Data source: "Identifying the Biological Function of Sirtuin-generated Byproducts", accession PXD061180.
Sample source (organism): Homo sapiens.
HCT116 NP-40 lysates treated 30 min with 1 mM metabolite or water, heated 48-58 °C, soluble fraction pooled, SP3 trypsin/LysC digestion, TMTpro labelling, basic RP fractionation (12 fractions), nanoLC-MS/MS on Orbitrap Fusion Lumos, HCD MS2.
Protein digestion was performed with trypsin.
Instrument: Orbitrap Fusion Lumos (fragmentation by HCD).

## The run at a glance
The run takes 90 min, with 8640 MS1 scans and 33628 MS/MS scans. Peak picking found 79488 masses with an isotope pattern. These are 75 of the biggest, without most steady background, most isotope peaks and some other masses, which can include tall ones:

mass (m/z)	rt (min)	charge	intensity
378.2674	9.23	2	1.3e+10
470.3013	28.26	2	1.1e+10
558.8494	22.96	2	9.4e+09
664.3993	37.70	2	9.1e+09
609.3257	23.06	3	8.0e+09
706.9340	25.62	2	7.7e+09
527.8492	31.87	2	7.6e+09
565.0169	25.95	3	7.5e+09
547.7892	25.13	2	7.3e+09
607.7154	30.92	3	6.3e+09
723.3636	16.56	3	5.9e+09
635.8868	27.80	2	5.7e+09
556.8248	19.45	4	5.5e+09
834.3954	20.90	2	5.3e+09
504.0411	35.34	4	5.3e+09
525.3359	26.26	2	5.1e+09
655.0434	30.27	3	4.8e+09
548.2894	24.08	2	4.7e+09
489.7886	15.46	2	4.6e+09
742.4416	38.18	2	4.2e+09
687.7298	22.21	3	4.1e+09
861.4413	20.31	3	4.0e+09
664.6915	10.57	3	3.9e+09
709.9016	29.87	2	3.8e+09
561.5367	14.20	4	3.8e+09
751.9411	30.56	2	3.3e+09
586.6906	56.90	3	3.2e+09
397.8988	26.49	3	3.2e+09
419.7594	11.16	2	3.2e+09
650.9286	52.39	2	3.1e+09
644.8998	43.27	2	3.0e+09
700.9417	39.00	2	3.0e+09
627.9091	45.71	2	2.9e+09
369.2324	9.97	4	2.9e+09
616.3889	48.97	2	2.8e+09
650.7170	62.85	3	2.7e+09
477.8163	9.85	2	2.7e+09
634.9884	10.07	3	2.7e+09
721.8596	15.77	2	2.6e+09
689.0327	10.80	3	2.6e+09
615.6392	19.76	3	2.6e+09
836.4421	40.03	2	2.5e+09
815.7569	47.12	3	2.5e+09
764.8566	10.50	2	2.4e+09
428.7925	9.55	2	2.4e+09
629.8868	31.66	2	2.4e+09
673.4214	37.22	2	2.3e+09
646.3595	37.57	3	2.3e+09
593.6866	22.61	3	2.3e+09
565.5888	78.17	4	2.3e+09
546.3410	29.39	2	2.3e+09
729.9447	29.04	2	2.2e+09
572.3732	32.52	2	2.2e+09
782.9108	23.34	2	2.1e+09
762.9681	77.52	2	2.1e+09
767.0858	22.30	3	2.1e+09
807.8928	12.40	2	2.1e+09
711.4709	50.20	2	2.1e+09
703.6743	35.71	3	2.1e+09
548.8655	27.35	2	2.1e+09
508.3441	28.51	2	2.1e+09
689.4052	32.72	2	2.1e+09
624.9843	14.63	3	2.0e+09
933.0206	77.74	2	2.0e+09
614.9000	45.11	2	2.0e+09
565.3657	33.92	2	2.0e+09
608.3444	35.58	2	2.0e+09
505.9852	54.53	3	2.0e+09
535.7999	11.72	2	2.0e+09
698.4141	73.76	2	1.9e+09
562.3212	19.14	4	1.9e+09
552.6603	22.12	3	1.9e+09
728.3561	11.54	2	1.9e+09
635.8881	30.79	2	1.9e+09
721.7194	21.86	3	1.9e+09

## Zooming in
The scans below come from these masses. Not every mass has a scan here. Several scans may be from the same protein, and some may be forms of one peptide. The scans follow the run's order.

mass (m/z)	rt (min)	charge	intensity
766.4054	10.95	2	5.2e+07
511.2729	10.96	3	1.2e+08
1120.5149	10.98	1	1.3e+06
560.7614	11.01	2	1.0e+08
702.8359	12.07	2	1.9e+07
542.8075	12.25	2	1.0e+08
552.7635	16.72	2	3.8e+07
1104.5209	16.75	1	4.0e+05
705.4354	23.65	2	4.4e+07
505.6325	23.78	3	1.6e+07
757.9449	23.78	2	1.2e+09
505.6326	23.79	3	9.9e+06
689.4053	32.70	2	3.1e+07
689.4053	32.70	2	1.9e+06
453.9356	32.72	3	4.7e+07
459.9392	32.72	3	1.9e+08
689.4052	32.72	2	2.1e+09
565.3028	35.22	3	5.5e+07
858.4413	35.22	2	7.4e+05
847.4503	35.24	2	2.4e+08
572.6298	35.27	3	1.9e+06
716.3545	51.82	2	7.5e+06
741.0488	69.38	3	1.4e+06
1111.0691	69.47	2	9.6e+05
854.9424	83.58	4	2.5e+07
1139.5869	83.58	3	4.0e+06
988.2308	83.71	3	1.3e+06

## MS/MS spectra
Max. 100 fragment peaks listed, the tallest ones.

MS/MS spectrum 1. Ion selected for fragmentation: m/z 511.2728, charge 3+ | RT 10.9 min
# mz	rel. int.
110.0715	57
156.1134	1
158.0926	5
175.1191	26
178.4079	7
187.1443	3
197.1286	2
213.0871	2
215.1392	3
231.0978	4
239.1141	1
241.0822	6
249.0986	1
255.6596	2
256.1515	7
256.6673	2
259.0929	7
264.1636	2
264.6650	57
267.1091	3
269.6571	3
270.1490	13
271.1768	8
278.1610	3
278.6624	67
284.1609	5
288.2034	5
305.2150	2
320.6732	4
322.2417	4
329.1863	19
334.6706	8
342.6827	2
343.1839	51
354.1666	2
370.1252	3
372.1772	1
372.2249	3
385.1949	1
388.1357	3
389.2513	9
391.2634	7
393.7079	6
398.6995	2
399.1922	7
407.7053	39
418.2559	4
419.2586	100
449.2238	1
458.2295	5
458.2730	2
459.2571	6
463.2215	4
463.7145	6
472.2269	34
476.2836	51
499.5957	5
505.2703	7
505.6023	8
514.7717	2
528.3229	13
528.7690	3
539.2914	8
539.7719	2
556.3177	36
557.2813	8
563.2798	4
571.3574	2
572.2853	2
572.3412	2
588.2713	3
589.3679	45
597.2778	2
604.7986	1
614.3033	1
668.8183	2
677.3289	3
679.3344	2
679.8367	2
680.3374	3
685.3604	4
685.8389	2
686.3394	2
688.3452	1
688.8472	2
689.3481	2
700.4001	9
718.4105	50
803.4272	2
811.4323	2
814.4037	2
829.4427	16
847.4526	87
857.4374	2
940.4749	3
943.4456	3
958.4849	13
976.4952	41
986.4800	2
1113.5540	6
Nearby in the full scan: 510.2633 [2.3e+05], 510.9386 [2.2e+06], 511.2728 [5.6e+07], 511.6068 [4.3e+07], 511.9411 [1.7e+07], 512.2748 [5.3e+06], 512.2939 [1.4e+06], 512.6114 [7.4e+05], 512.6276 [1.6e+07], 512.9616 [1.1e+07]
Fragment assignments: imm. H = 110.0715, y1-NH3+ = 158.0926, y1+ = 175.1191, internal TL-CO = 187.1443, internal TL-H2O = 197.1286, internal TL = 215.1392, internal EE-CO = 231.0978, internal HE-CO = 239.1141, internal EE-H2O = 241.0822, internal HE-H2O = 249.0986, internal EE = 259.0929, internal HE = 267.1091, b2-H2O++ = 269.6571, b2-NH3++ = 270.1490, y2-NH3+ = 271.1768, b2++ = 278.6624, y2+ = 288.2034, whole tag = 305.2150, b3-NH3++ = 334.6706, b3++ = 343.1839, internal EEI-H2O = 354.1666, internal EEE-H2O = 370.1252, internal EEI = 372.1772, y3-NH3+ = 372.2249, internal EEE = 388.1357, y3+ = 389.2513, a1+ = 391.2634, b4-H2O++ = 398.6995, b4-NH3++ = 399.1922, b4++ = 407.7053, b1+ = 419.2586, y4-H2O+ = 458.2730, y4-NH3+ = 459.2571, b5-H2O++ = 463.2215, b5-NH3++ = 463.7145, b5++ = 472.2269, y4+ = 476.2836, p-H2O+++ = 505.2703, p-NH3+++ = 505.6023, a2+ = 528.3229, b6++ = 528.7690, b2-NH3+ = 539.2914, b2+ = 556.3177, y9++ = 557.2813, b7-H2O++ = 563.2798, y5-H2O+ = 571.3574, b7++ = 572.2853, y5-NH3+ = 572.3412, y5+ = 589.3679, b3+ = 685.3604, y6-H2O+ = 700.4001, y6+ = 718.4105, b4+ = 814.4037, y7-H2O+ = 829.4427, y7+ = 847.4526, b5+ = 943.4456, y8-H2O+ = 958.4849, y8+ = 976.4952, y9+ = 1113.5540
Proposed sequence: (tmtpro)-NHEEEISTLR
Match probability: 0.99
From: Keratin, type I cytoskeletal 19 (KRT19, P08727) (or a close relative)

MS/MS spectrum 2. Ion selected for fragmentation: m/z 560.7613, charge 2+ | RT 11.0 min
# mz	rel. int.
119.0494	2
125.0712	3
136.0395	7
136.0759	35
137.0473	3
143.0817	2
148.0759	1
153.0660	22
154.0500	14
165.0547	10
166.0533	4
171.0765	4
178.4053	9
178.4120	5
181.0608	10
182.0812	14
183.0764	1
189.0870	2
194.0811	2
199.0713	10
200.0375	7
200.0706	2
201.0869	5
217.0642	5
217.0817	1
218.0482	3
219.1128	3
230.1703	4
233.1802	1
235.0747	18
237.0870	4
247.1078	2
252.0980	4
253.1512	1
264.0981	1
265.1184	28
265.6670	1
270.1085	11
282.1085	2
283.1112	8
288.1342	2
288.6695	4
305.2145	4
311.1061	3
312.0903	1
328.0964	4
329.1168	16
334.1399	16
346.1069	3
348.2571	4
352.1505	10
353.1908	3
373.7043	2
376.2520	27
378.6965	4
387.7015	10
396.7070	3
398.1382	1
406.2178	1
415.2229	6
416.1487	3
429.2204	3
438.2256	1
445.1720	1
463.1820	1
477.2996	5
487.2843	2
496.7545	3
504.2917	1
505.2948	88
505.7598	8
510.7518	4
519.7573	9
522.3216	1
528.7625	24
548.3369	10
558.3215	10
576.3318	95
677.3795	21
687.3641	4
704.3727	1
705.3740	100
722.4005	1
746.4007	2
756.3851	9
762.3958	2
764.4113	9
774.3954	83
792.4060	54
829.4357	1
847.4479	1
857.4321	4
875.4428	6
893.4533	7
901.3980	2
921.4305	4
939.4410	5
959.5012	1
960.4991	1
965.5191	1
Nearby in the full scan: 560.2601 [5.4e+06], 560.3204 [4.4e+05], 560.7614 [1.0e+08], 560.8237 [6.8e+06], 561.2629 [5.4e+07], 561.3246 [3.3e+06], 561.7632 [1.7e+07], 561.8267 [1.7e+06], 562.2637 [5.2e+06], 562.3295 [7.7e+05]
Fragment assignments: imm. Y = 136.0759, y1+ = 182.0812, internal EA-H2O = 183.0764, internal ES-CO = 189.0870, internal ES-H2O = 199.0713, internal EA = 201.0869, internal SM(ox)-H2O = 217.0642, internal ES = 217.0817, internal SM(ox) = 235.0747, y2-CH4SO+ = 265.1184, whole tag = 305.2145, y2-H2O+ = 311.1061, y2+ = 329.1168, a1+ = 348.2571, y3-CH4SO+ = 352.1505, b1+ = 376.2520, y3-H2O+ = 398.1382, y3+ = 416.1487, a2+ = 477.2996, b2-H2O+ = 487.2843, b2+ = 505.2948, p-CH4SO++ = 528.7625, a3+ = 548.3369, b3-H2O+ = 558.3215, b3+ = 576.3318, a4+ = 677.3795, b4-H2O+ = 687.3641, b4+ = 705.3740, a5+ = 764.4113, b5-H2O+ = 774.3954, b5+ = 792.4060, b6-CH4SO+ = 875.4428, b6-H2O+ = 921.4305, b6+ = 939.4410
Proposed sequence: (tmtpro)-AEAESM(ox)Y
Match probability: 0.99
From: Keratin, type II cytoskeletal 8 (KRT8, P05787) (or a close relative)

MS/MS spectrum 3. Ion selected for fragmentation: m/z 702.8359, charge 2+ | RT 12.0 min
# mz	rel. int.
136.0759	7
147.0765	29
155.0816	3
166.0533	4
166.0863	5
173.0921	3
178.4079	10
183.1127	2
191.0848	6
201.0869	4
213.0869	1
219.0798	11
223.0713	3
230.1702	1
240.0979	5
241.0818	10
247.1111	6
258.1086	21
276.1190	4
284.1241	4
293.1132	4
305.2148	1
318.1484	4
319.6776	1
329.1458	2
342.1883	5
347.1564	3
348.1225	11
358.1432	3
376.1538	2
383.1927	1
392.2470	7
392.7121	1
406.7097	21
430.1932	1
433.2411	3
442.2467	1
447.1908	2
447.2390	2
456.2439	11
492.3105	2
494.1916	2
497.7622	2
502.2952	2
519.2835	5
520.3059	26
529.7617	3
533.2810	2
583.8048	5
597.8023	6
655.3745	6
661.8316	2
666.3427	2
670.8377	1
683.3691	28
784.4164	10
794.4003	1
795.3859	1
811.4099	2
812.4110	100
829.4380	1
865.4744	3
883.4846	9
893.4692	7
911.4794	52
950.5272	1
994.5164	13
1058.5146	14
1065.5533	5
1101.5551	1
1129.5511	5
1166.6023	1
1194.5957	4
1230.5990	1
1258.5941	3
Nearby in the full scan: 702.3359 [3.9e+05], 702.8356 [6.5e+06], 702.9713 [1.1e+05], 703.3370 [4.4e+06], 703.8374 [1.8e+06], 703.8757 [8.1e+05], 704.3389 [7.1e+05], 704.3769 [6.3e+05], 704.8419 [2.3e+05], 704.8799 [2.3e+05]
Fragment assignments: imm. Y = 136.0759, y1+ = 147.0765, internal AE-CO = 173.0921, internal M(ox)A-CO = 191.0848, internal AE = 201.0869, internal M(ox)A = 219.0798, internal VM(ox) = 247.1111, y2-H2O+ = 258.1086, y2+ = 276.1190, internal YE = 293.1132, whole tag = 305.2148, internal VM(ox)A = 318.1484, y3-H2O+ = 329.1458, y3+ = 347.1564, internal M(ox)AE = 348.1225, internal EVM(ox)-H2O = 358.1432, internal EVM(ox) = 376.1538, b1+ = 392.2470, y4-CH4SO+ = 430.1932, internal EVM(ox)A = 447.1908, a2+ = 492.3105, y4+ = 494.1916, b2-H2O+ = 502.2952, b2+ = 520.3059, a3+ = 655.3745, b3-NH3+ = 666.3427, p-CH4SO++ = 670.8377, b3+ = 683.3691, a4+ = 784.4164, b4-H2O+ = 794.4003, b4-NH3+ = 795.3859, b4+ = 812.4110, a5+ = 883.4846, b5-H2O+ = 893.4692, b5+ = 911.4794, b6-CH4SO+ = 994.5164, b6+ = 1058.5146, b7-CH4SO+ = 1065.5533, a7+ = 1101.5551, b7+ = 1129.5511, b8-CH4SO+ = 1194.5957, a8+ = 1230.5990, b8+ = 1258.5941
Proposed sequence: (tmtpro)-SQYEVM(ox)AEQ
Match probability: 0.99
From: Keratin, type I cytoskeletal 19 (KRT19, P08727) (or a close relative)

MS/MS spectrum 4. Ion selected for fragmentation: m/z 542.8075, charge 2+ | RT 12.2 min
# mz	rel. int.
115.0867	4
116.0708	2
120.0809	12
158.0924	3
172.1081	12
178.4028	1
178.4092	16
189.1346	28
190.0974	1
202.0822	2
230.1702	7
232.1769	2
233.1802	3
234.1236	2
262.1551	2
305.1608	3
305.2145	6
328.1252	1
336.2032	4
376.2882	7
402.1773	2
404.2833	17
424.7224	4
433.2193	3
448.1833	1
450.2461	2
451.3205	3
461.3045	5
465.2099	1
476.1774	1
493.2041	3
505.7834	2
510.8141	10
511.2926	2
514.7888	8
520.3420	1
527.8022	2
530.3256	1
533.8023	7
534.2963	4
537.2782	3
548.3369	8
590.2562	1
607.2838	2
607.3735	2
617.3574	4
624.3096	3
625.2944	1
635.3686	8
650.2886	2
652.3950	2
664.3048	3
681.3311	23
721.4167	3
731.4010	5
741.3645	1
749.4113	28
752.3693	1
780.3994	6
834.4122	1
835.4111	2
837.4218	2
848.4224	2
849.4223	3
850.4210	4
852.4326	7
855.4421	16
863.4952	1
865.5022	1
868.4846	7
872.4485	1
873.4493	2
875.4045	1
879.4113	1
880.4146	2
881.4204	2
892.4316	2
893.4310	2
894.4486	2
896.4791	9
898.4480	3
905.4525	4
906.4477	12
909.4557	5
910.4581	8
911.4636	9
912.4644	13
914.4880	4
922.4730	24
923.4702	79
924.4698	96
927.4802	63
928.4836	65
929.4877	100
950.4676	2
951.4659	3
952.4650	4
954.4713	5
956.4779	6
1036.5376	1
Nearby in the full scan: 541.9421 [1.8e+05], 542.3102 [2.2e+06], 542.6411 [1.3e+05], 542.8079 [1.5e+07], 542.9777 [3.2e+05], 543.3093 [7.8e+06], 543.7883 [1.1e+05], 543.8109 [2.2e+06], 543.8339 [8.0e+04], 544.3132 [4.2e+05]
Fragment assignments: imm. F = 120.0809, y1-NH3+ = 172.1081, y1+ = 189.1346, whole tag = 305.2145, y2+ = 336.2032, a1+ = 376.2882, b1+ = 404.2833, y3-NH3+ = 433.2193, y3+ = 450.2461, b2+ = 461.3045, a3+ = 520.3420, b3-H2O+ = 530.3256, p-H2O++ = 533.8023, p-NH3++ = 534.2963, y4+ = 537.2782, b3+ = 548.3369, y5-NH3+ = 607.2838, a4+ = 607.3735, b4-H2O+ = 617.3574, y5+ = 624.3096, b4+ = 635.3686, y6-NH3+ = 664.3048, y6+ = 681.3311, a5+ = 721.4167, b5-H2O+ = 731.4010, b5+ = 749.4113, a6+ = 868.4846, b6+ = 896.4791
Proposed sequence: (tmtpro)-VGSSNFR(me)
Match probability: 0.90
From: Keratin, type II cytoskeletal 8 (KRT8, P05787) (or a close relative)

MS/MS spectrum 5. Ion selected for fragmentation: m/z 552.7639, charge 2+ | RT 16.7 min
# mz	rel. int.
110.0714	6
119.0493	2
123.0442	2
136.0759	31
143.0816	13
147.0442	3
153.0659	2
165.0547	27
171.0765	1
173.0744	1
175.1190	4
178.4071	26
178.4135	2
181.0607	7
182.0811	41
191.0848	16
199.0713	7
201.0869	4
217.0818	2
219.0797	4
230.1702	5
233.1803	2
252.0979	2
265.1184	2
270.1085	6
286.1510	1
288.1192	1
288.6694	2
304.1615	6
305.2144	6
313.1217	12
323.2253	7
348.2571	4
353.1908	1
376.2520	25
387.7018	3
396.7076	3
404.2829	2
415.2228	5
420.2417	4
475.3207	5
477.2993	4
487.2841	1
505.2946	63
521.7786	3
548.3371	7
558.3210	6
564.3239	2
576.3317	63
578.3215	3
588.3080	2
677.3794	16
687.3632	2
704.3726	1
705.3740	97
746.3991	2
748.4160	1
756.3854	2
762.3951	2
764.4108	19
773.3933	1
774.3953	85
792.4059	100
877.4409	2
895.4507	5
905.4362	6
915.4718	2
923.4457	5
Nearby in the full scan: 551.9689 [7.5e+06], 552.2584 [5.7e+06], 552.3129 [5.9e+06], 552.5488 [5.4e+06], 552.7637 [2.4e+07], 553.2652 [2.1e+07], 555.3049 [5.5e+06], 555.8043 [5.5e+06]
Relative to scan 2, the neutral mass is about 15.99 Da lighter. The peaks in common include scan 2's b1+, b2+, b3+, b4+, b5+ and y1+. Moved by the same mass: that scan's b6+ to 923.4457, y2+ to 313.1217.
Fragment assignments: imm. Y = 136.0759, y1+ = 182.0811, internal SM-CO = 191.0848, internal ES-H2O = 199.0713, internal EA = 201.0869, internal ES = 217.0818, internal SM = 219.0797, internal AES-H2O = 270.1085, internal AES = 288.1192, whole tag = 305.2144, y2+ = 313.1217, a1+ = 348.2571, b1+ = 376.2520, a2+ = 477.2993, b2-H2O+ = 487.2841, b2+ = 505.2946, a3+ = 548.3371, b3-H2O+ = 558.3210, b3+ = 576.3317, a4+ = 677.3794, b4-H2O+ = 687.3632, b4+ = 705.3740, a5+ = 764.4108, b5-H2O+ = 774.3953, b5+ = 792.4059, a6+ = 895.4507, b6-H2O+ = 905.4362, b6+ = 923.4457
Proposed sequence: (tmtpro)-AEAESMY
Match probability: 0.99
From: Keratin, type II cytoskeletal 8 (KRT8, P05787) (or a close relative)

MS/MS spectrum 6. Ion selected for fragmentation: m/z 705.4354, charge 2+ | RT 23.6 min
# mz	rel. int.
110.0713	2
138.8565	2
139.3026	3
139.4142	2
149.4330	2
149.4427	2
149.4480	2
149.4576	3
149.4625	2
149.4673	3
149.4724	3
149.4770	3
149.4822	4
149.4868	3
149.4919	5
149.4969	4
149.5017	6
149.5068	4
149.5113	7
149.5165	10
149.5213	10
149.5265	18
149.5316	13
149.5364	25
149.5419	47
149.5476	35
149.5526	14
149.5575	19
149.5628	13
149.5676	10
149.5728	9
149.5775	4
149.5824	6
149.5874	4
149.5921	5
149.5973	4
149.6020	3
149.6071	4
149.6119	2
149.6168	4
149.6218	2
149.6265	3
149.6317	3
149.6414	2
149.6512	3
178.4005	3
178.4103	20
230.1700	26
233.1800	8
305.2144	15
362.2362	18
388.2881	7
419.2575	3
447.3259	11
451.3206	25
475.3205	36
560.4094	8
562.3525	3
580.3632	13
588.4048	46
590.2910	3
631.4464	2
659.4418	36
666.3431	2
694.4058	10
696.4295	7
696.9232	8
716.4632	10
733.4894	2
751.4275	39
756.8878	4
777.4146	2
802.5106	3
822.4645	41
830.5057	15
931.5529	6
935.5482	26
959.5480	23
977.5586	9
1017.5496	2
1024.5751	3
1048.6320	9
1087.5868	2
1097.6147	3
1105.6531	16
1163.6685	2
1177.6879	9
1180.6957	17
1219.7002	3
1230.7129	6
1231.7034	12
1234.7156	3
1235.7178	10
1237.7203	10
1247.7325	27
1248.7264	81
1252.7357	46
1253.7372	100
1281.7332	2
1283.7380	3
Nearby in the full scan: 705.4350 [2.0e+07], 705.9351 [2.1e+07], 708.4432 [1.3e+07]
Fragment assignments: whole tag = 305.2144, b1+ = 362.2362, a2+ = 447.3259, y1+ = 451.3206, b2+ = 475.3205, a3+ = 560.4094, y2-H2O+ = 562.3525, y2+ = 580.3632, b3+ = 588.4048, a4+ = 631.4464, b4+ = 659.4418, y3+ = 694.4058, p-H2O++ = 696.4295, p-NH3++ = 696.9232, b5+ = 716.4632, y4+ = 751.4275, a6+ = 802.5106, y5+ = 822.4645, b6+ = 830.5057, a7+ = 931.5529, y6+ = 935.5482, b7+ = 959.5480, y7+ = 1048.6320
Proposed sequence: (tmtpro)-GLLAGNEK(tmtpro)
Match probability: 0.99
From: Keratin, type I cytoskeletal 19 (KRT19, P08727) (or a close relative)

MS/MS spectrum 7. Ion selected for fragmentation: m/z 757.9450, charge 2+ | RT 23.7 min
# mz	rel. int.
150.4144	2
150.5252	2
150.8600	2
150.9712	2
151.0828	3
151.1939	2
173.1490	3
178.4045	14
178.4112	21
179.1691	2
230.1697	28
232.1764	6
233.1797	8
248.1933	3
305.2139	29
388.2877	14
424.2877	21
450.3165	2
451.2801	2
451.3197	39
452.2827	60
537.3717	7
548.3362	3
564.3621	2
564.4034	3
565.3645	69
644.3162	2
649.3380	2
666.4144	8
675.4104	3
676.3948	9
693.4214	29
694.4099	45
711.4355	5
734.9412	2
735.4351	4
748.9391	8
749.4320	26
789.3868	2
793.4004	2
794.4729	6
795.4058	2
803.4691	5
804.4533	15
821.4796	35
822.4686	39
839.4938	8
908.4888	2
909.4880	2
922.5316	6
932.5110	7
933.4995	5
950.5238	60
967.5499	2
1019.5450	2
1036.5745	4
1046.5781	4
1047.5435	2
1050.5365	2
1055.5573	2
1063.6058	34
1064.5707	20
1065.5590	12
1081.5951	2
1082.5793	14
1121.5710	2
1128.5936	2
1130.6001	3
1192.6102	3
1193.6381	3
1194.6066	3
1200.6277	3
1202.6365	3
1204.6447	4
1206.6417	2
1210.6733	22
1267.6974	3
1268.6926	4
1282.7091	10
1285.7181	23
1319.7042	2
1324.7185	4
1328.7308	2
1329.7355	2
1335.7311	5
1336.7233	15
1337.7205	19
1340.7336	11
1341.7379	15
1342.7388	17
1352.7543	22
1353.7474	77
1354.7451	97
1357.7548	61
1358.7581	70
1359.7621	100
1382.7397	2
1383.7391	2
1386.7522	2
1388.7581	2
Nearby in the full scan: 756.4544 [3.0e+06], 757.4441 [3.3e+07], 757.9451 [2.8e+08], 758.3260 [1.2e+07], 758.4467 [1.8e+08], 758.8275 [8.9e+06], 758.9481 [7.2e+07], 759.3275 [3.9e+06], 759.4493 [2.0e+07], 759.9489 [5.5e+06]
Fragment assignments: whole tag = 305.2139, a1+ = 424.2877, y1+ = 451.3197, b1+ = 452.2827, a2+ = 537.3717, y2-NH3+ = 548.3362, b2+ = 565.3645, a3+ = 666.4144, y3-H2O+ = 675.4104, b3-H2O+ = 676.3948, y3+ = 693.4214, b3+ = 694.4099, p-H2O++ = 748.9391, p-NH3++ = 749.4320, a4+ = 794.4729, y4-H2O+ = 803.4691, b4-H2O+ = 804.4533, y4+ = 821.4796, b4+ = 822.4686, a5+ = 922.5316, b5-H2O+ = 932.5110, b5-NH3+ = 933.4995, b5+ = 950.5238, a6+ = 1036.5745, b6-NH3+ = 1047.5435, y6+ = 1063.6058, b6+ = 1064.5707
Proposed sequence: (tmtpro)-FLEQQNK(tmtpro)
Match probability: 0.99
From: Keratin, type II cytoskeletal 8 (KRT8, P05787) (or a close relative)

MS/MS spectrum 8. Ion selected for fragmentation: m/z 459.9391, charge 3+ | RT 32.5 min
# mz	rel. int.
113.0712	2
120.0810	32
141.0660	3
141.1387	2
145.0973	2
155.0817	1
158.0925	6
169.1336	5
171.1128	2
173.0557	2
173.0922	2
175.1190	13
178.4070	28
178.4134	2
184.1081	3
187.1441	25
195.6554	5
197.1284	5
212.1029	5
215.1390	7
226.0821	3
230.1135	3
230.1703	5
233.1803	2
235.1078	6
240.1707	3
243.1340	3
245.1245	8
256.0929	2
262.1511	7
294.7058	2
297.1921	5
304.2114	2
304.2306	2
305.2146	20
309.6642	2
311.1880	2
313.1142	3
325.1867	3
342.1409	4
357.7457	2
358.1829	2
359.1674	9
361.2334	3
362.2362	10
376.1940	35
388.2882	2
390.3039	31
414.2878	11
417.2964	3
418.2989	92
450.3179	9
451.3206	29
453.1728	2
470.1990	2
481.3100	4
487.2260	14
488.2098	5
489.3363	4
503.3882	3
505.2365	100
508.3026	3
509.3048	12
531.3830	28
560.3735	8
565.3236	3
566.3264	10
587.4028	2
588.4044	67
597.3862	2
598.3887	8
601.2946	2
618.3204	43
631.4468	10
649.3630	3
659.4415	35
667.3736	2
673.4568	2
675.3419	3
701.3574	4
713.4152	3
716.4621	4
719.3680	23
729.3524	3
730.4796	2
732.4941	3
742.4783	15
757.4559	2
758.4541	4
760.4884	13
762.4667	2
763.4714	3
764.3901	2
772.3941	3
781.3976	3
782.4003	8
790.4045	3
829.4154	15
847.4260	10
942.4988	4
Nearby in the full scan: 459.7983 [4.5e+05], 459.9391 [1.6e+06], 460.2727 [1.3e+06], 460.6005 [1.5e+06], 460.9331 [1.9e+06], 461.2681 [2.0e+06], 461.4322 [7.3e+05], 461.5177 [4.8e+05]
Fragment assignments: internal AT-CO = 145.0973, internal AT-H2O = 155.0817, y1-NH3+ = 158.0925, internal LG = 171.1128, internal AT = 173.0922, y1+ = 175.1190, internal TI-CO = 187.1441, internal TI-H2O = 197.1284, internal GAT-H2O = 212.1029, internal TI = 215.1390, internal GAT = 230.1135, internal IE = 243.1340, y2-NH3+ = 245.1245, y2+ = 262.1511, whole tag = 305.2146, y5++ = 309.6642, y3-H2O+ = 358.1829, y3-NH3+ = 359.1674, y3+ = 376.1940, a1+ = 390.3039, b1+ = 418.2989, y4-H2O+ = 487.2260, y4-NH3+ = 488.2098, a2+ = 503.3882, y4+ = 505.2365, b2+ = 531.3830, b3+ = 588.4044, y5-NH3+ = 601.2946, y5+ = 618.3204, a4+ = 631.4468, b4+ = 659.4415, y6-H2O+ = 701.3574, y6+ = 719.3680, a5+ = 732.4941, b5-H2O+ = 742.4783, b5+ = 760.4884, y7-H2O+ = 772.3941, y7+ = 790.4045, y8-H2O+ = 829.4154, y8+ = 847.4260, y9-H2O+ = 942.4988
Proposed sequence: (tmtpro)-ILGATIENSR
Match probability: 0.99
From: Keratin, type I cytoskeletal 19 (KRT19, P08727) (or a close relative)

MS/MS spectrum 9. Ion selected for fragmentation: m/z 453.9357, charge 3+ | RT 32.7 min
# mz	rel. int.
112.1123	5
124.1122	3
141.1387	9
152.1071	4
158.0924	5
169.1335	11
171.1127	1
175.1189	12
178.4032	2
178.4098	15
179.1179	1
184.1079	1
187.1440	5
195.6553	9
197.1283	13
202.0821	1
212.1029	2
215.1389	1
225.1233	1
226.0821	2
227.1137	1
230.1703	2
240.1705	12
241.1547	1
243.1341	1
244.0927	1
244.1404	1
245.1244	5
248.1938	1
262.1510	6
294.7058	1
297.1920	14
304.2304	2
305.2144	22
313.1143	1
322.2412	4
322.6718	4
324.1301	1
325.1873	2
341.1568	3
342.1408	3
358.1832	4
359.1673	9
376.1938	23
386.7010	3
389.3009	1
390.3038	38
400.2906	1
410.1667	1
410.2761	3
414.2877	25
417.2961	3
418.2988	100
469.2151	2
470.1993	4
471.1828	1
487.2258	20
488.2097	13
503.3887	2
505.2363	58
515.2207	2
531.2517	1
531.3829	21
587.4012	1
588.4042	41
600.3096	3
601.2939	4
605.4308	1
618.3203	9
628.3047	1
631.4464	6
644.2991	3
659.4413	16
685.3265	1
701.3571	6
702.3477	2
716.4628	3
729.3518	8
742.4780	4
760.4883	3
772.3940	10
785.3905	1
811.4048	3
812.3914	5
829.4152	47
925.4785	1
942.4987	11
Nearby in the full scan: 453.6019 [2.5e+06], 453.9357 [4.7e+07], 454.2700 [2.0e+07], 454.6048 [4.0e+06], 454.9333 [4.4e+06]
Compared with scan 8, the neutral mass is about 18.01 Da lighter. The peaks in common include that scan's b2+, b3+, b4+, y1+, y2+, y3+, y4+ and y5+. Shifted by that mass: scan 8's b5+ to 742.4780, y6+ to 701.3571, y7+ to 772.3940, y8+ to 829.4152.
Fragment assignments: y1-NH3+ = 158.0924, internal T(-h2o)I-CO = 169.1335, internal LG = 171.1127, y1+ = 175.1189, internal T(-h2o)I-H2O = 179.1179, internal T(-h2o)I = 197.1283, internal NS = 202.0821, internal GAT(-h2o) = 212.1029, internal IE-CO = 215.1389, internal IE-H2O = 225.1233, internal EN-H2O = 226.0821, internal IE = 243.1341, internal EN = 244.0927, y2-H2O+ = 244.1404, y2-NH3+ = 245.1244, y2+ = 262.1510, whole tag = 305.2144, internal LGAT(-h2o) = 325.1873, y3-H2O+ = 358.1832, y3-NH3+ = 359.1673, y3+ = 376.1938, y7++ = 386.7010, a1+ = 390.3038, b1+ = 418.2988, y4-H2O+ = 487.2258, y4-NH3+ = 488.2097, a2+ = 503.3887, y4+ = 505.2363, b2+ = 531.3829, b3+ = 588.4042, y5-H2O+ = 600.3096, y5-NH3+ = 601.2939, y5+ = 618.3203, a4+ = 631.4464, b4+ = 659.4413, y6+ = 701.3571, b5+ = 742.4780, y7+ = 772.3940, y8-H2O+ = 811.4048, y8-NH3+ = 812.3914, y8+ = 829.4152, y9-NH3+ = 925.4785, y9+ = 942.4987
Proposed sequence: (tmtpro)-ILGAT(-h2o)IENSR
Match probability: 0.85
Other candidates: (tmtpro)-ILGATIE(-h2o)NSR, probability 0.05
The site of the modification is ambiguous.
From: Keratin, type I cytoskeletal 19 (KRT19, P08727) (or a close relative)

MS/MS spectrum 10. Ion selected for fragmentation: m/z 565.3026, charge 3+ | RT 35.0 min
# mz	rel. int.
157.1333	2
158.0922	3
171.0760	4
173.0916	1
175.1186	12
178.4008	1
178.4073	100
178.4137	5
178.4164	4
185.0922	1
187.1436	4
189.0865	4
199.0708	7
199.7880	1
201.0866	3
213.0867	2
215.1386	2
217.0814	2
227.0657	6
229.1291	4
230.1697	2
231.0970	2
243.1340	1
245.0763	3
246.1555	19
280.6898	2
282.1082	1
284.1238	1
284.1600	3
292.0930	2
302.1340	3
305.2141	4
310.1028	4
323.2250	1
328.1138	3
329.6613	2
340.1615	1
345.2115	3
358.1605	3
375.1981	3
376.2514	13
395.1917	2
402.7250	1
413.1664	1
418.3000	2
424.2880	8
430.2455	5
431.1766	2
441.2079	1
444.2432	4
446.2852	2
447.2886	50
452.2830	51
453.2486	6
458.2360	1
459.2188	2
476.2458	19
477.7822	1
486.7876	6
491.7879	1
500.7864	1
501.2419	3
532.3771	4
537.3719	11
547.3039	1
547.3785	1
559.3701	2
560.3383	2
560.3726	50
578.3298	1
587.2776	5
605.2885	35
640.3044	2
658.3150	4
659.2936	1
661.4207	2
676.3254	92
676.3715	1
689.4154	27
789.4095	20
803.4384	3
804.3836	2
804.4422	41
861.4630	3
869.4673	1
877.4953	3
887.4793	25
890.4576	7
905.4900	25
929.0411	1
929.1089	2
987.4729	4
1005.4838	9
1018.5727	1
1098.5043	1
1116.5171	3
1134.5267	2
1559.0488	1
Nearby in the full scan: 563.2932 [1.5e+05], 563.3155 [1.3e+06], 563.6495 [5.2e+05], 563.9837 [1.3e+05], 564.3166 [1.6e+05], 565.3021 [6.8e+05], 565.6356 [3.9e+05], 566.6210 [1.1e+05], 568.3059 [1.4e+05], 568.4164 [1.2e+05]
Fragment assignments: y1-NH3+ = 158.0922, internal AE-CO = 173.0916, y1+ = 175.1186, internal TL-CO = 187.1436, internal DT-CO = 189.0865, internal DT-H2O = 199.0708, internal AE = 201.0866, internal ET-H2O = 213.0867, internal TL = 215.1386, internal DT = 217.0814, internal ED-H2O = 227.0657, y2-NH3+ = 229.1291, internal ET = 231.0970, internal LE = 243.1340, internal ED = 245.0763, y2+ = 246.1555, internal AET-H2O = 284.1238, internal AET = 302.1340, whole tag = 305.2141, y6-H2O++ = 329.6613, internal LED = 358.1605, y3+ = 375.1981, b1+ = 376.2514, internal AETE = 431.1766, b2+ = 447.2886, y4-H2O+ = 458.2360, y4-NH3+ = 459.2188, y4+ = 476.2458, a3+ = 532.3771, b3+ = 560.3726, y5-H2O+ = 587.2776, y5+ = 605.2885, y6-H2O+ = 658.3150, y6-NH3+ = 659.2936, a4+ = 661.4207, y6+ = 676.3254, b4+ = 689.4154, y7+ = 789.4095, b5+ = 804.4422, a6+ = 877.4953, b6-H2O+ = 887.4793, y8+ = 890.4576, b6+ = 905.4900, y9-H2O+ = 987.4729, y9+ = 1005.4838, b7+ = 1018.5727, y10-H2O+ = 1116.5171, y10+ = 1134.5267
Proposed sequence: (tmtpro)-AALEDTLAETEAR
Match probability: 0.99
From: Keratin, type I cytoskeletal 19 (KRT19, P08727) (or a close relative)

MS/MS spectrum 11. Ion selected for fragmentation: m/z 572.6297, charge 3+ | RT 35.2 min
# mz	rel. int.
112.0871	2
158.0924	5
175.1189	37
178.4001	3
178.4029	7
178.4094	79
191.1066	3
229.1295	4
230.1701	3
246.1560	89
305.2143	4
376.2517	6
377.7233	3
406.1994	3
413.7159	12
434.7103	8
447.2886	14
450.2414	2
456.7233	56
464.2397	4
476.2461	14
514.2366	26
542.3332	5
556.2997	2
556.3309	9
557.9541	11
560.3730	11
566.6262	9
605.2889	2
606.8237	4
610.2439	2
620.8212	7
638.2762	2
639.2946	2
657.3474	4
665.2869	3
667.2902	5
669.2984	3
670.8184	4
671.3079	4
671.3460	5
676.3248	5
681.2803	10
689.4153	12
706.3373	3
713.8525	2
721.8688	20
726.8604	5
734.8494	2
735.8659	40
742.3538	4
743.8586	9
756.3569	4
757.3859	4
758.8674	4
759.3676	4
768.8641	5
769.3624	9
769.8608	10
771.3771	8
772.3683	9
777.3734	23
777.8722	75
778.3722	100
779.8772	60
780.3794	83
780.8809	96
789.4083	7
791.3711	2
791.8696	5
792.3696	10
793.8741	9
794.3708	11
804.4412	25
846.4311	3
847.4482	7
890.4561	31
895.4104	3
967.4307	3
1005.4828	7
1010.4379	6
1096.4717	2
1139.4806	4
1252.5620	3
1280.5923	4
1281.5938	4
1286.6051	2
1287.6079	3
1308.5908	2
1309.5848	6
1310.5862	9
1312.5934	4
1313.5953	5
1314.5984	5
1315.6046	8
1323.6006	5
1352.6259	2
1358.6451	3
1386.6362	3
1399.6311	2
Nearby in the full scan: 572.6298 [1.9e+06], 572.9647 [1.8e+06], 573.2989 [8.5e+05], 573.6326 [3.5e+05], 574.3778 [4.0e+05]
Against scan 10, the neutral mass is about 21.98 Da heavier. Shared peaks include that scan's b4+, y1+, y2+, y4+, y5+, y6+, y7+ and y8+.
Fragment assignments: imm. R-NH3 = 112.0871, y1-NH3+ = 158.0924, y1+ = 175.1189, y2-NH3+ = 229.1295, y2+ = 246.1560, whole tag = 305.2143, b1+ = 376.2517, b2+ = 447.2886, y4+ = 476.2461, y9++ = 514.2366, b3+ = 560.3730, p-H2O+++ = 566.6262, y5+ = 605.2889, y12++ = 670.8184, y6+ = 676.3248, b4+ = 689.4153, y7+ = 789.4083, y8+ = 890.4561, y9-NH3+ = 1010.4379, y10-NH3+ = 1139.4806, y11-NH3+ = 1252.5620, y12-NH3+ = 1323.6006
Proposed sequence: (tmtpro)-AALEDTLAETEAR, carrying a sodium ion in place of a proton (+21.982 Da) at an undetermined site
Match probability: 0.90
From: Keratin, type I cytoskeletal 19 (KRT19, P08727) (or a close relative)

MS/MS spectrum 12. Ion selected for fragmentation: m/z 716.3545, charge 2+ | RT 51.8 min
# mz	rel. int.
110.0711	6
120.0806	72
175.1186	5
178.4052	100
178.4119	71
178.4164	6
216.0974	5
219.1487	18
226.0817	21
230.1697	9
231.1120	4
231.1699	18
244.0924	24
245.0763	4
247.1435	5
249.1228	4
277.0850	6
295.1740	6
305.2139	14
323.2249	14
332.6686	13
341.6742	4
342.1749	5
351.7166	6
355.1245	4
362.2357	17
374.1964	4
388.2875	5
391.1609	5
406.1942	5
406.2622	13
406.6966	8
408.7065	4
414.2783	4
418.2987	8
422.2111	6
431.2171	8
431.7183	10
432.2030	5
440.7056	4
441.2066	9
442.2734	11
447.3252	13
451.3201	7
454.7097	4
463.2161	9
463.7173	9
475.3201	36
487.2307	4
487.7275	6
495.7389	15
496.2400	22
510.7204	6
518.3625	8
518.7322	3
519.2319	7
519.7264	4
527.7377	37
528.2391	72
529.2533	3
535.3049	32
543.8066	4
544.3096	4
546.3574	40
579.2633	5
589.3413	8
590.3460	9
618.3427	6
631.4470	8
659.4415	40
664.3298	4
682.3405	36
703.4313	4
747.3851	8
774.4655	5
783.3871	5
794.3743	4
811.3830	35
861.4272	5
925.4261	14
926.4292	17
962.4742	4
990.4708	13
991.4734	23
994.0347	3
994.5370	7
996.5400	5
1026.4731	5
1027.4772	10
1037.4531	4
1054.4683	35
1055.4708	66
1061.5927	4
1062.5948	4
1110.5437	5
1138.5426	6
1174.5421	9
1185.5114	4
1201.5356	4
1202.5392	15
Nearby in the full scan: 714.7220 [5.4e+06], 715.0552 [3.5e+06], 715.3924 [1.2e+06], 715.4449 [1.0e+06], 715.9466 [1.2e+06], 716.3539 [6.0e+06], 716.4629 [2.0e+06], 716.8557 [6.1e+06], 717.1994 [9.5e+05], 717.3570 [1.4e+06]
Fragment assignments: imm. F = 120.0806, y2+ = 231.1699, whole tag = 305.2139, b1+ = 406.2622, b2+ = 535.3049, b3-CH4SO+ = 618.3427, b3-H2O+ = 664.3298, b3+ = 682.3405, b4-CH4SO+ = 747.3851, a4+ = 783.3871, b4+ = 811.3830, b5-CH4SO+ = 861.4272, b5+ = 925.4261, b6-CH4SO+ = 990.4708, a6+ = 1026.4731, b6+ = 1054.4683, b7+ = 1201.5356
Proposed sequence: (tmtpro)-TEM(ox)ENEFVL
Match probability: 0.99
From: Keratin, type II cytoskeletal 8 (KRT8, P05787) (or a close relative)

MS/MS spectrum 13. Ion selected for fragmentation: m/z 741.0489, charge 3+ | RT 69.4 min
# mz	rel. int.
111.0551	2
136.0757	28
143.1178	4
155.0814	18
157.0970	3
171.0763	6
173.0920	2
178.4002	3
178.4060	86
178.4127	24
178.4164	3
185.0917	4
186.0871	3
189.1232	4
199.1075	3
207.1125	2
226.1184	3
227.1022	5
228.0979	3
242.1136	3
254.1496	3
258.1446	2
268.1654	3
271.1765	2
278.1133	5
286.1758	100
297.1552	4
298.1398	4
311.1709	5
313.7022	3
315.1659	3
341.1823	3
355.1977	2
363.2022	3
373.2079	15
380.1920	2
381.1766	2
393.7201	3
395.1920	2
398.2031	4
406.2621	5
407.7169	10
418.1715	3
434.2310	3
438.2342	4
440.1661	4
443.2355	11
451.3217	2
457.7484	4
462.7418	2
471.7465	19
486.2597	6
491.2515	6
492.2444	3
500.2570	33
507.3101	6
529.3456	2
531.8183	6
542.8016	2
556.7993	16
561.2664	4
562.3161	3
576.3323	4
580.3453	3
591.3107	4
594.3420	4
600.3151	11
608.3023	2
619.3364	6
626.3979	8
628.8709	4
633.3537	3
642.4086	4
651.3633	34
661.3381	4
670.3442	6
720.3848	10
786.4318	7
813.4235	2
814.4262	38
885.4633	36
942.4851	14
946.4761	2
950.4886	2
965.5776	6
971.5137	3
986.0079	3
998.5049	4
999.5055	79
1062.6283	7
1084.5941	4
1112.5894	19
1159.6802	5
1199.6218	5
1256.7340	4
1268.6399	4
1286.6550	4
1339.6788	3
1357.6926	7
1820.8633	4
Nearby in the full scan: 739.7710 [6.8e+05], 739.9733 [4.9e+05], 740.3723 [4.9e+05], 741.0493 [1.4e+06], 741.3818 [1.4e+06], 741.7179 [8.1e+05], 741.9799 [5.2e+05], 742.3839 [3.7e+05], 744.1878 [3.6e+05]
Fragment assignments: imm. Y = 136.0757, internal PG = 155.0814, internal SP-CO = 157.0970, internal SP = 185.0917, internal AGG = 186.0871, y2+ = 189.1232, internal SPG = 242.1136, internal GLS = 258.1446, y3-H2O+ = 268.1654, internal YGG = 278.1133, y3+ = 286.1758, internal GGLS = 315.1659, y4-H2O+ = 355.1977, y4+ = 373.2079, b1+ = 406.2621, b2+ = 507.3101, b3-H2O+ = 576.3323, b3+ = 594.3420, b4-H2O+ = 633.3537, b4+ = 651.3633, a5+ = 786.4318, b5+ = 814.4262, b6+ = 885.4633, b7+ = 942.4851, a8+ = 971.5137, b8+ = 999.5055, a9+ = 1084.5941, b9+ = 1112.5894, b10+ = 1199.6218, b11-H2O+ = 1268.6399, b11+ = 1286.6550, b12-H2O+ = 1339.6788, b12+ = 1357.6926
Proposed sequence: (tmtpro)-TTSGYAGGLSSAYGGLTSPGL
Match probability: 0.99
From: Keratin, type II cytoskeletal 8 (KRT8, P05787) (or a close relative)

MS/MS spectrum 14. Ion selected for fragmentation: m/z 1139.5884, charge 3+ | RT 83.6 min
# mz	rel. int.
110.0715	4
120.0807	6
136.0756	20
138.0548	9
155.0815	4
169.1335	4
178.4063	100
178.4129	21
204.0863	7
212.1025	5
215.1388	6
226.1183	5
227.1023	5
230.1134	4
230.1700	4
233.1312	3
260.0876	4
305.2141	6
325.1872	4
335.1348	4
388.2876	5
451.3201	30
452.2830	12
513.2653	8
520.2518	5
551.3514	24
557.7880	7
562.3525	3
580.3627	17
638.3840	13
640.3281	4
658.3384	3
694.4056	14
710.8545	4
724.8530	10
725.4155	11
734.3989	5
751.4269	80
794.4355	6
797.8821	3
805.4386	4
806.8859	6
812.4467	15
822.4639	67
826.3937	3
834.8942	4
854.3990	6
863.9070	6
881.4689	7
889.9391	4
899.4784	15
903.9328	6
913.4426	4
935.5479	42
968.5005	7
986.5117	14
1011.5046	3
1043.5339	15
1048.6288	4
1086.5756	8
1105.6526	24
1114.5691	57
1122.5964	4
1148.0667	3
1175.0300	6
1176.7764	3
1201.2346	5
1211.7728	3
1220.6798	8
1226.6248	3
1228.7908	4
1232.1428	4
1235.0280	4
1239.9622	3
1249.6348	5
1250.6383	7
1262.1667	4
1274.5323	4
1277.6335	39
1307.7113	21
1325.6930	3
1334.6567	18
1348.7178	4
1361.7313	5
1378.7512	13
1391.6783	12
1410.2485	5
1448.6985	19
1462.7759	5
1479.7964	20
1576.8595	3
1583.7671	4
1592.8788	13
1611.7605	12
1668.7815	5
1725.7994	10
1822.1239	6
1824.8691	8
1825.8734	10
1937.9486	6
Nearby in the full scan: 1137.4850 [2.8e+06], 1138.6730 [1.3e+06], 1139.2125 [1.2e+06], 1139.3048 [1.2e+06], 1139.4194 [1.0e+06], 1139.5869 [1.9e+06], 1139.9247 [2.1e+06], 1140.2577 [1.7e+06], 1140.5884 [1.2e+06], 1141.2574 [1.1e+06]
Relative to scan 6, this peptide measures about 2006.89 Da heavier. Recurring here: that scan's y1+, y2+, y3+, y4+, y5+, y6+ and y7+.
Fragment assignments: imm. F = 120.0807, imm. Y = 136.0756, internal LT = 215.1388, internal SDG = 260.0876, whole tag = 305.2141, internal YGGG = 335.1348, y1+ = 451.3201, b1+ = 452.2830, b2+ = 551.3514, y2-H2O+ = 562.3525, y2+ = 580.3627, b3+ = 638.3840, y3+ = 694.4056, b4+ = 725.4155, y4-NH3+ = 734.3989, y4+ = 751.4269, b5-H2O+ = 794.4355, y5-NH3+ = 805.4386, b5+ = 812.4467, y5+ = 822.4639, b6-H2O+ = 881.4689, b6+ = 899.4784, y6+ = 935.5479, b7-H2O+ = 968.5005, b7+ = 986.5117, b8+ = 1043.5339, y7+ = 1048.6288, a9+ = 1086.5756, y8+ = 1105.6526, b9+ = 1114.5691, y9+ = 1220.6798, a10+ = 1249.6348, y24-H2O++ = 1250.6383, b10+ = 1277.6335, y10+ = 1307.7113, b11+ = 1334.6567, y11-NH3+ = 1361.7313, y11+ = 1378.7512, b12+ = 1391.6783, b13+ = 1448.6985, y12-NH3+ = 1462.7759, y12+ = 1479.7964, a14+ = 1583.7671, y13+ = 1592.8788, b14+ = 1611.7605, b15+ = 1668.7815, b16+ = 1725.7994, b17+ = 1824.8691, b17+ M+1 = 1825.8734, b18+ = 1937.9486
Proposed sequence: (tmtpro)-FVSSSSSGAYGGGYGGVLTASDGLLAGNEK(tmtpro)
Match probability: 0.99
From: Keratin, type I cytoskeletal 19 (KRT19, P08727) (or a close relative)

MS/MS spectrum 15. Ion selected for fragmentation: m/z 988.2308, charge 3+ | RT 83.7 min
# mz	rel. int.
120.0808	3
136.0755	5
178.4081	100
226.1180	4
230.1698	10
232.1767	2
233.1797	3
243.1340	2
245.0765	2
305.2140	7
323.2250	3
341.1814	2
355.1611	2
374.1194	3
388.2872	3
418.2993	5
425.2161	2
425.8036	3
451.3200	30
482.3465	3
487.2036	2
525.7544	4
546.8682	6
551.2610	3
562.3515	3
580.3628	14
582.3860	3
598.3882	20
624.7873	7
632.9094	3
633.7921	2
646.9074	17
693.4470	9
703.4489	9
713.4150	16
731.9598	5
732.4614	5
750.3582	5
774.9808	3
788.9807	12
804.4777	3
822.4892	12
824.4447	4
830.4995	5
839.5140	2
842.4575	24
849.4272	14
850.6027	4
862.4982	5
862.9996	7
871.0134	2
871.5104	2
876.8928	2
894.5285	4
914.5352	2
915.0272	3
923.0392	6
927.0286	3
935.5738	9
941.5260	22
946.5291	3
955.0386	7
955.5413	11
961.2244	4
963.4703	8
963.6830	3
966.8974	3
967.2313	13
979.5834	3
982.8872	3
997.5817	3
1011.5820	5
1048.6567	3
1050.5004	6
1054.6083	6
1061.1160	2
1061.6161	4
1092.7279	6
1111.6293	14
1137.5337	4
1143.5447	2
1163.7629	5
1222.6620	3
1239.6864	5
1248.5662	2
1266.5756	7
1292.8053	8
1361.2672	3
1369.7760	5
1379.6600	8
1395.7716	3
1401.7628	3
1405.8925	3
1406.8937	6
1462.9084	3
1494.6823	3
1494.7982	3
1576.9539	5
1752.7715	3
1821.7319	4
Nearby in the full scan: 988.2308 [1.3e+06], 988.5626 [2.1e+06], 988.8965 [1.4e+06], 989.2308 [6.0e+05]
Fragment assignments: imm. F = 120.0808, internal LE = 243.1340, internal ED = 245.0765, whole tag = 305.2140, b1+ = 418.2993, b2++ = 425.8036, y1+ = 451.3200, b3++ = 482.3465, b4++ = 546.8682, b5++ = 582.3860, y2+ = 598.3882, b6++ = 646.9074, b7++ = 703.4489, y3+ = 713.4150, b8++ = 731.9598, b8++ M+1 = 732.4614, b9++ = 788.9807, y4-H2O+ = 824.4447, y4+ = 842.4575, b2+ = 850.6027, b10++ = 862.4982, b10++ M+1 = 862.9996, y5+ = 941.5260, b12-NH3++ = 946.5291, b12++ = 955.0386, b12++ M+1 = 955.5413, b3+ = 963.6830, p-CH4SO+++ = 966.8974, b13++ = 1011.5820, y6+ = 1054.6083, b14++ = 1061.1160, b14++ M+1 = 1061.6161, b4+ = 1092.7279, y7+ = 1111.6293, b5+ = 1163.7629, y8-NH3+ = 1222.6620, y8+ = 1239.6864, b6+ = 1292.8053, b7+ = 1405.8925, b7+ M+1 = 1406.8937, b8+ = 1462.9084, b9+ = 1576.9539
Proposed sequence: (tmtpro)-LK(tmtpro)LEAELGNM(ox)QGLVEDFK(tmtpro)
Match probability: 0.99
From: Keratin, type II cytoskeletal 8 (KRT8, P05787) (or a close relative)

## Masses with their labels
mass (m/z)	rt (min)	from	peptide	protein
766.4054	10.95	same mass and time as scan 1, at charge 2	(tmtpro)-NHEEEISTLR	KRT19 (or a close relative)
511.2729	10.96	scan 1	(tmtpro)-NHEEEISTLR	KRT19 (or a close relative)
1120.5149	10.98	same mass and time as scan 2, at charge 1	(tmtpro)-AEAESM(ox)Y	KRT8 (or a close relative)
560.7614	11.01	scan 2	(tmtpro)-AEAESM(ox)Y	KRT8 (or a close relative)
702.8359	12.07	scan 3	(tmtpro)-SQYEVM(ox)AEQ	KRT19 (or a close relative)
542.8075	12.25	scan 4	(tmtpro)-VGSSNFR(me)	KRT8 (or a close relative)
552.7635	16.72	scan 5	(tmtpro)-AEAESMY	KRT8 (or a close relative)
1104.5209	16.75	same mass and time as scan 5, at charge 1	(tmtpro)-AEAESMY	KRT8 (or a close relative)
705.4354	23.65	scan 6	(tmtpro)-GLLAGNEK(tmtpro)	KRT19 (or a close relative)
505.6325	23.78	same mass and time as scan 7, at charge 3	(tmtpro)-FLEQQNK(tmtpro)	KRT8 (or a close relative)
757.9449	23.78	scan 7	(tmtpro)-FLEQQNK(tmtpro)	KRT8 (or a close relative)
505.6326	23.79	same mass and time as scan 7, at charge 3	(tmtpro)-FLEQQNK(tmtpro)	KRT8 (or a close relative)
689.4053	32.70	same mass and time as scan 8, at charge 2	(tmtpro)-ILGATIENSR	KRT19 (or a close relative)
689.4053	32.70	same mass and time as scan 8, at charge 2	(tmtpro)-ILGATIENSR	KRT19 (or a close relative)
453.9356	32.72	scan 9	(tmtpro)-ILGAT(-h2o)IENSR (site uncertain)	KRT19 (or a close relative)
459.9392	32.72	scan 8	(tmtpro)-ILGATIENSR	KRT19 (or a close relative)
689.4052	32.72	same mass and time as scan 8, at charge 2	(tmtpro)-ILGATIENSR	KRT19 (or a close relative)
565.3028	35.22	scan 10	(tmtpro)-AALEDTLAETEAR	KRT19 (or a close relative)
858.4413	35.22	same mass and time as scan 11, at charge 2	(tmtpro)-AALEDTLAETEAR, carrying a sodium ion in place of a proton (+21.982 Da) at an undetermined site	KRT19 (or a close relative)
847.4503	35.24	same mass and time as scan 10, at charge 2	(tmtpro)-AALEDTLAETEAR	KRT19 (or a close relative)
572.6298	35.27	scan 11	(tmtpro)-AALEDTLAETEAR with a sodium ion in place of a proton (+21.982 Da); the site is not settled	KRT19 (or a close relative)
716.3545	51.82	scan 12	(tmtpro)-TEM(ox)ENEFVL	KRT8 (or a close relative)
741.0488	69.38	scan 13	(tmtpro)-TTSGYAGGLSSAYGGLTSPGL	KRT8 (or a close relative)
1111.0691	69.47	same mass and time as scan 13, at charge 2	(tmtpro)-TTSGYAGGLSSAYGGLTSPGL	KRT8 (or a close relative)
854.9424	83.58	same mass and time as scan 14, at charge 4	(tmtpro)-FVSSSSSGAYGGGYGGVLTASDGLLAGNEK(tmtpro)	KRT19 (or a close relative)
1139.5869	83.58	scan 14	(tmtpro)-FVSSSSSGAYGGGYGGVLTASDGLLAGNEK(tmtpro)	KRT19 (or a close relative)
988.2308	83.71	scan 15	(tmtpro)-LK(tmtpro)LEAELGNM(ox)QGLVEDFK(tmtpro)	KRT8 (or a close relative)

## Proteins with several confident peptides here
- Scans 1, 3, 6, 8, 9, 10, 11 and 14: 6 peptides of Keratin, type I cytoskeletal 19 (KRT19, P08727). These scans cover residues 52-81, 141-150, 217-226, 254-262 and 318-330 of its 400 residues.
- Scans 2, 4, 5, 7, 12, 13 and 15: 6 peptides of Keratin, type II cytoskeletal 8 (KRT8, P05787). These scans cover residues 41-47, 111-117, 159-176, 187-195, 276-282 and 415-435 of its 483 residues. 1 of the peptides could also come from a close relative.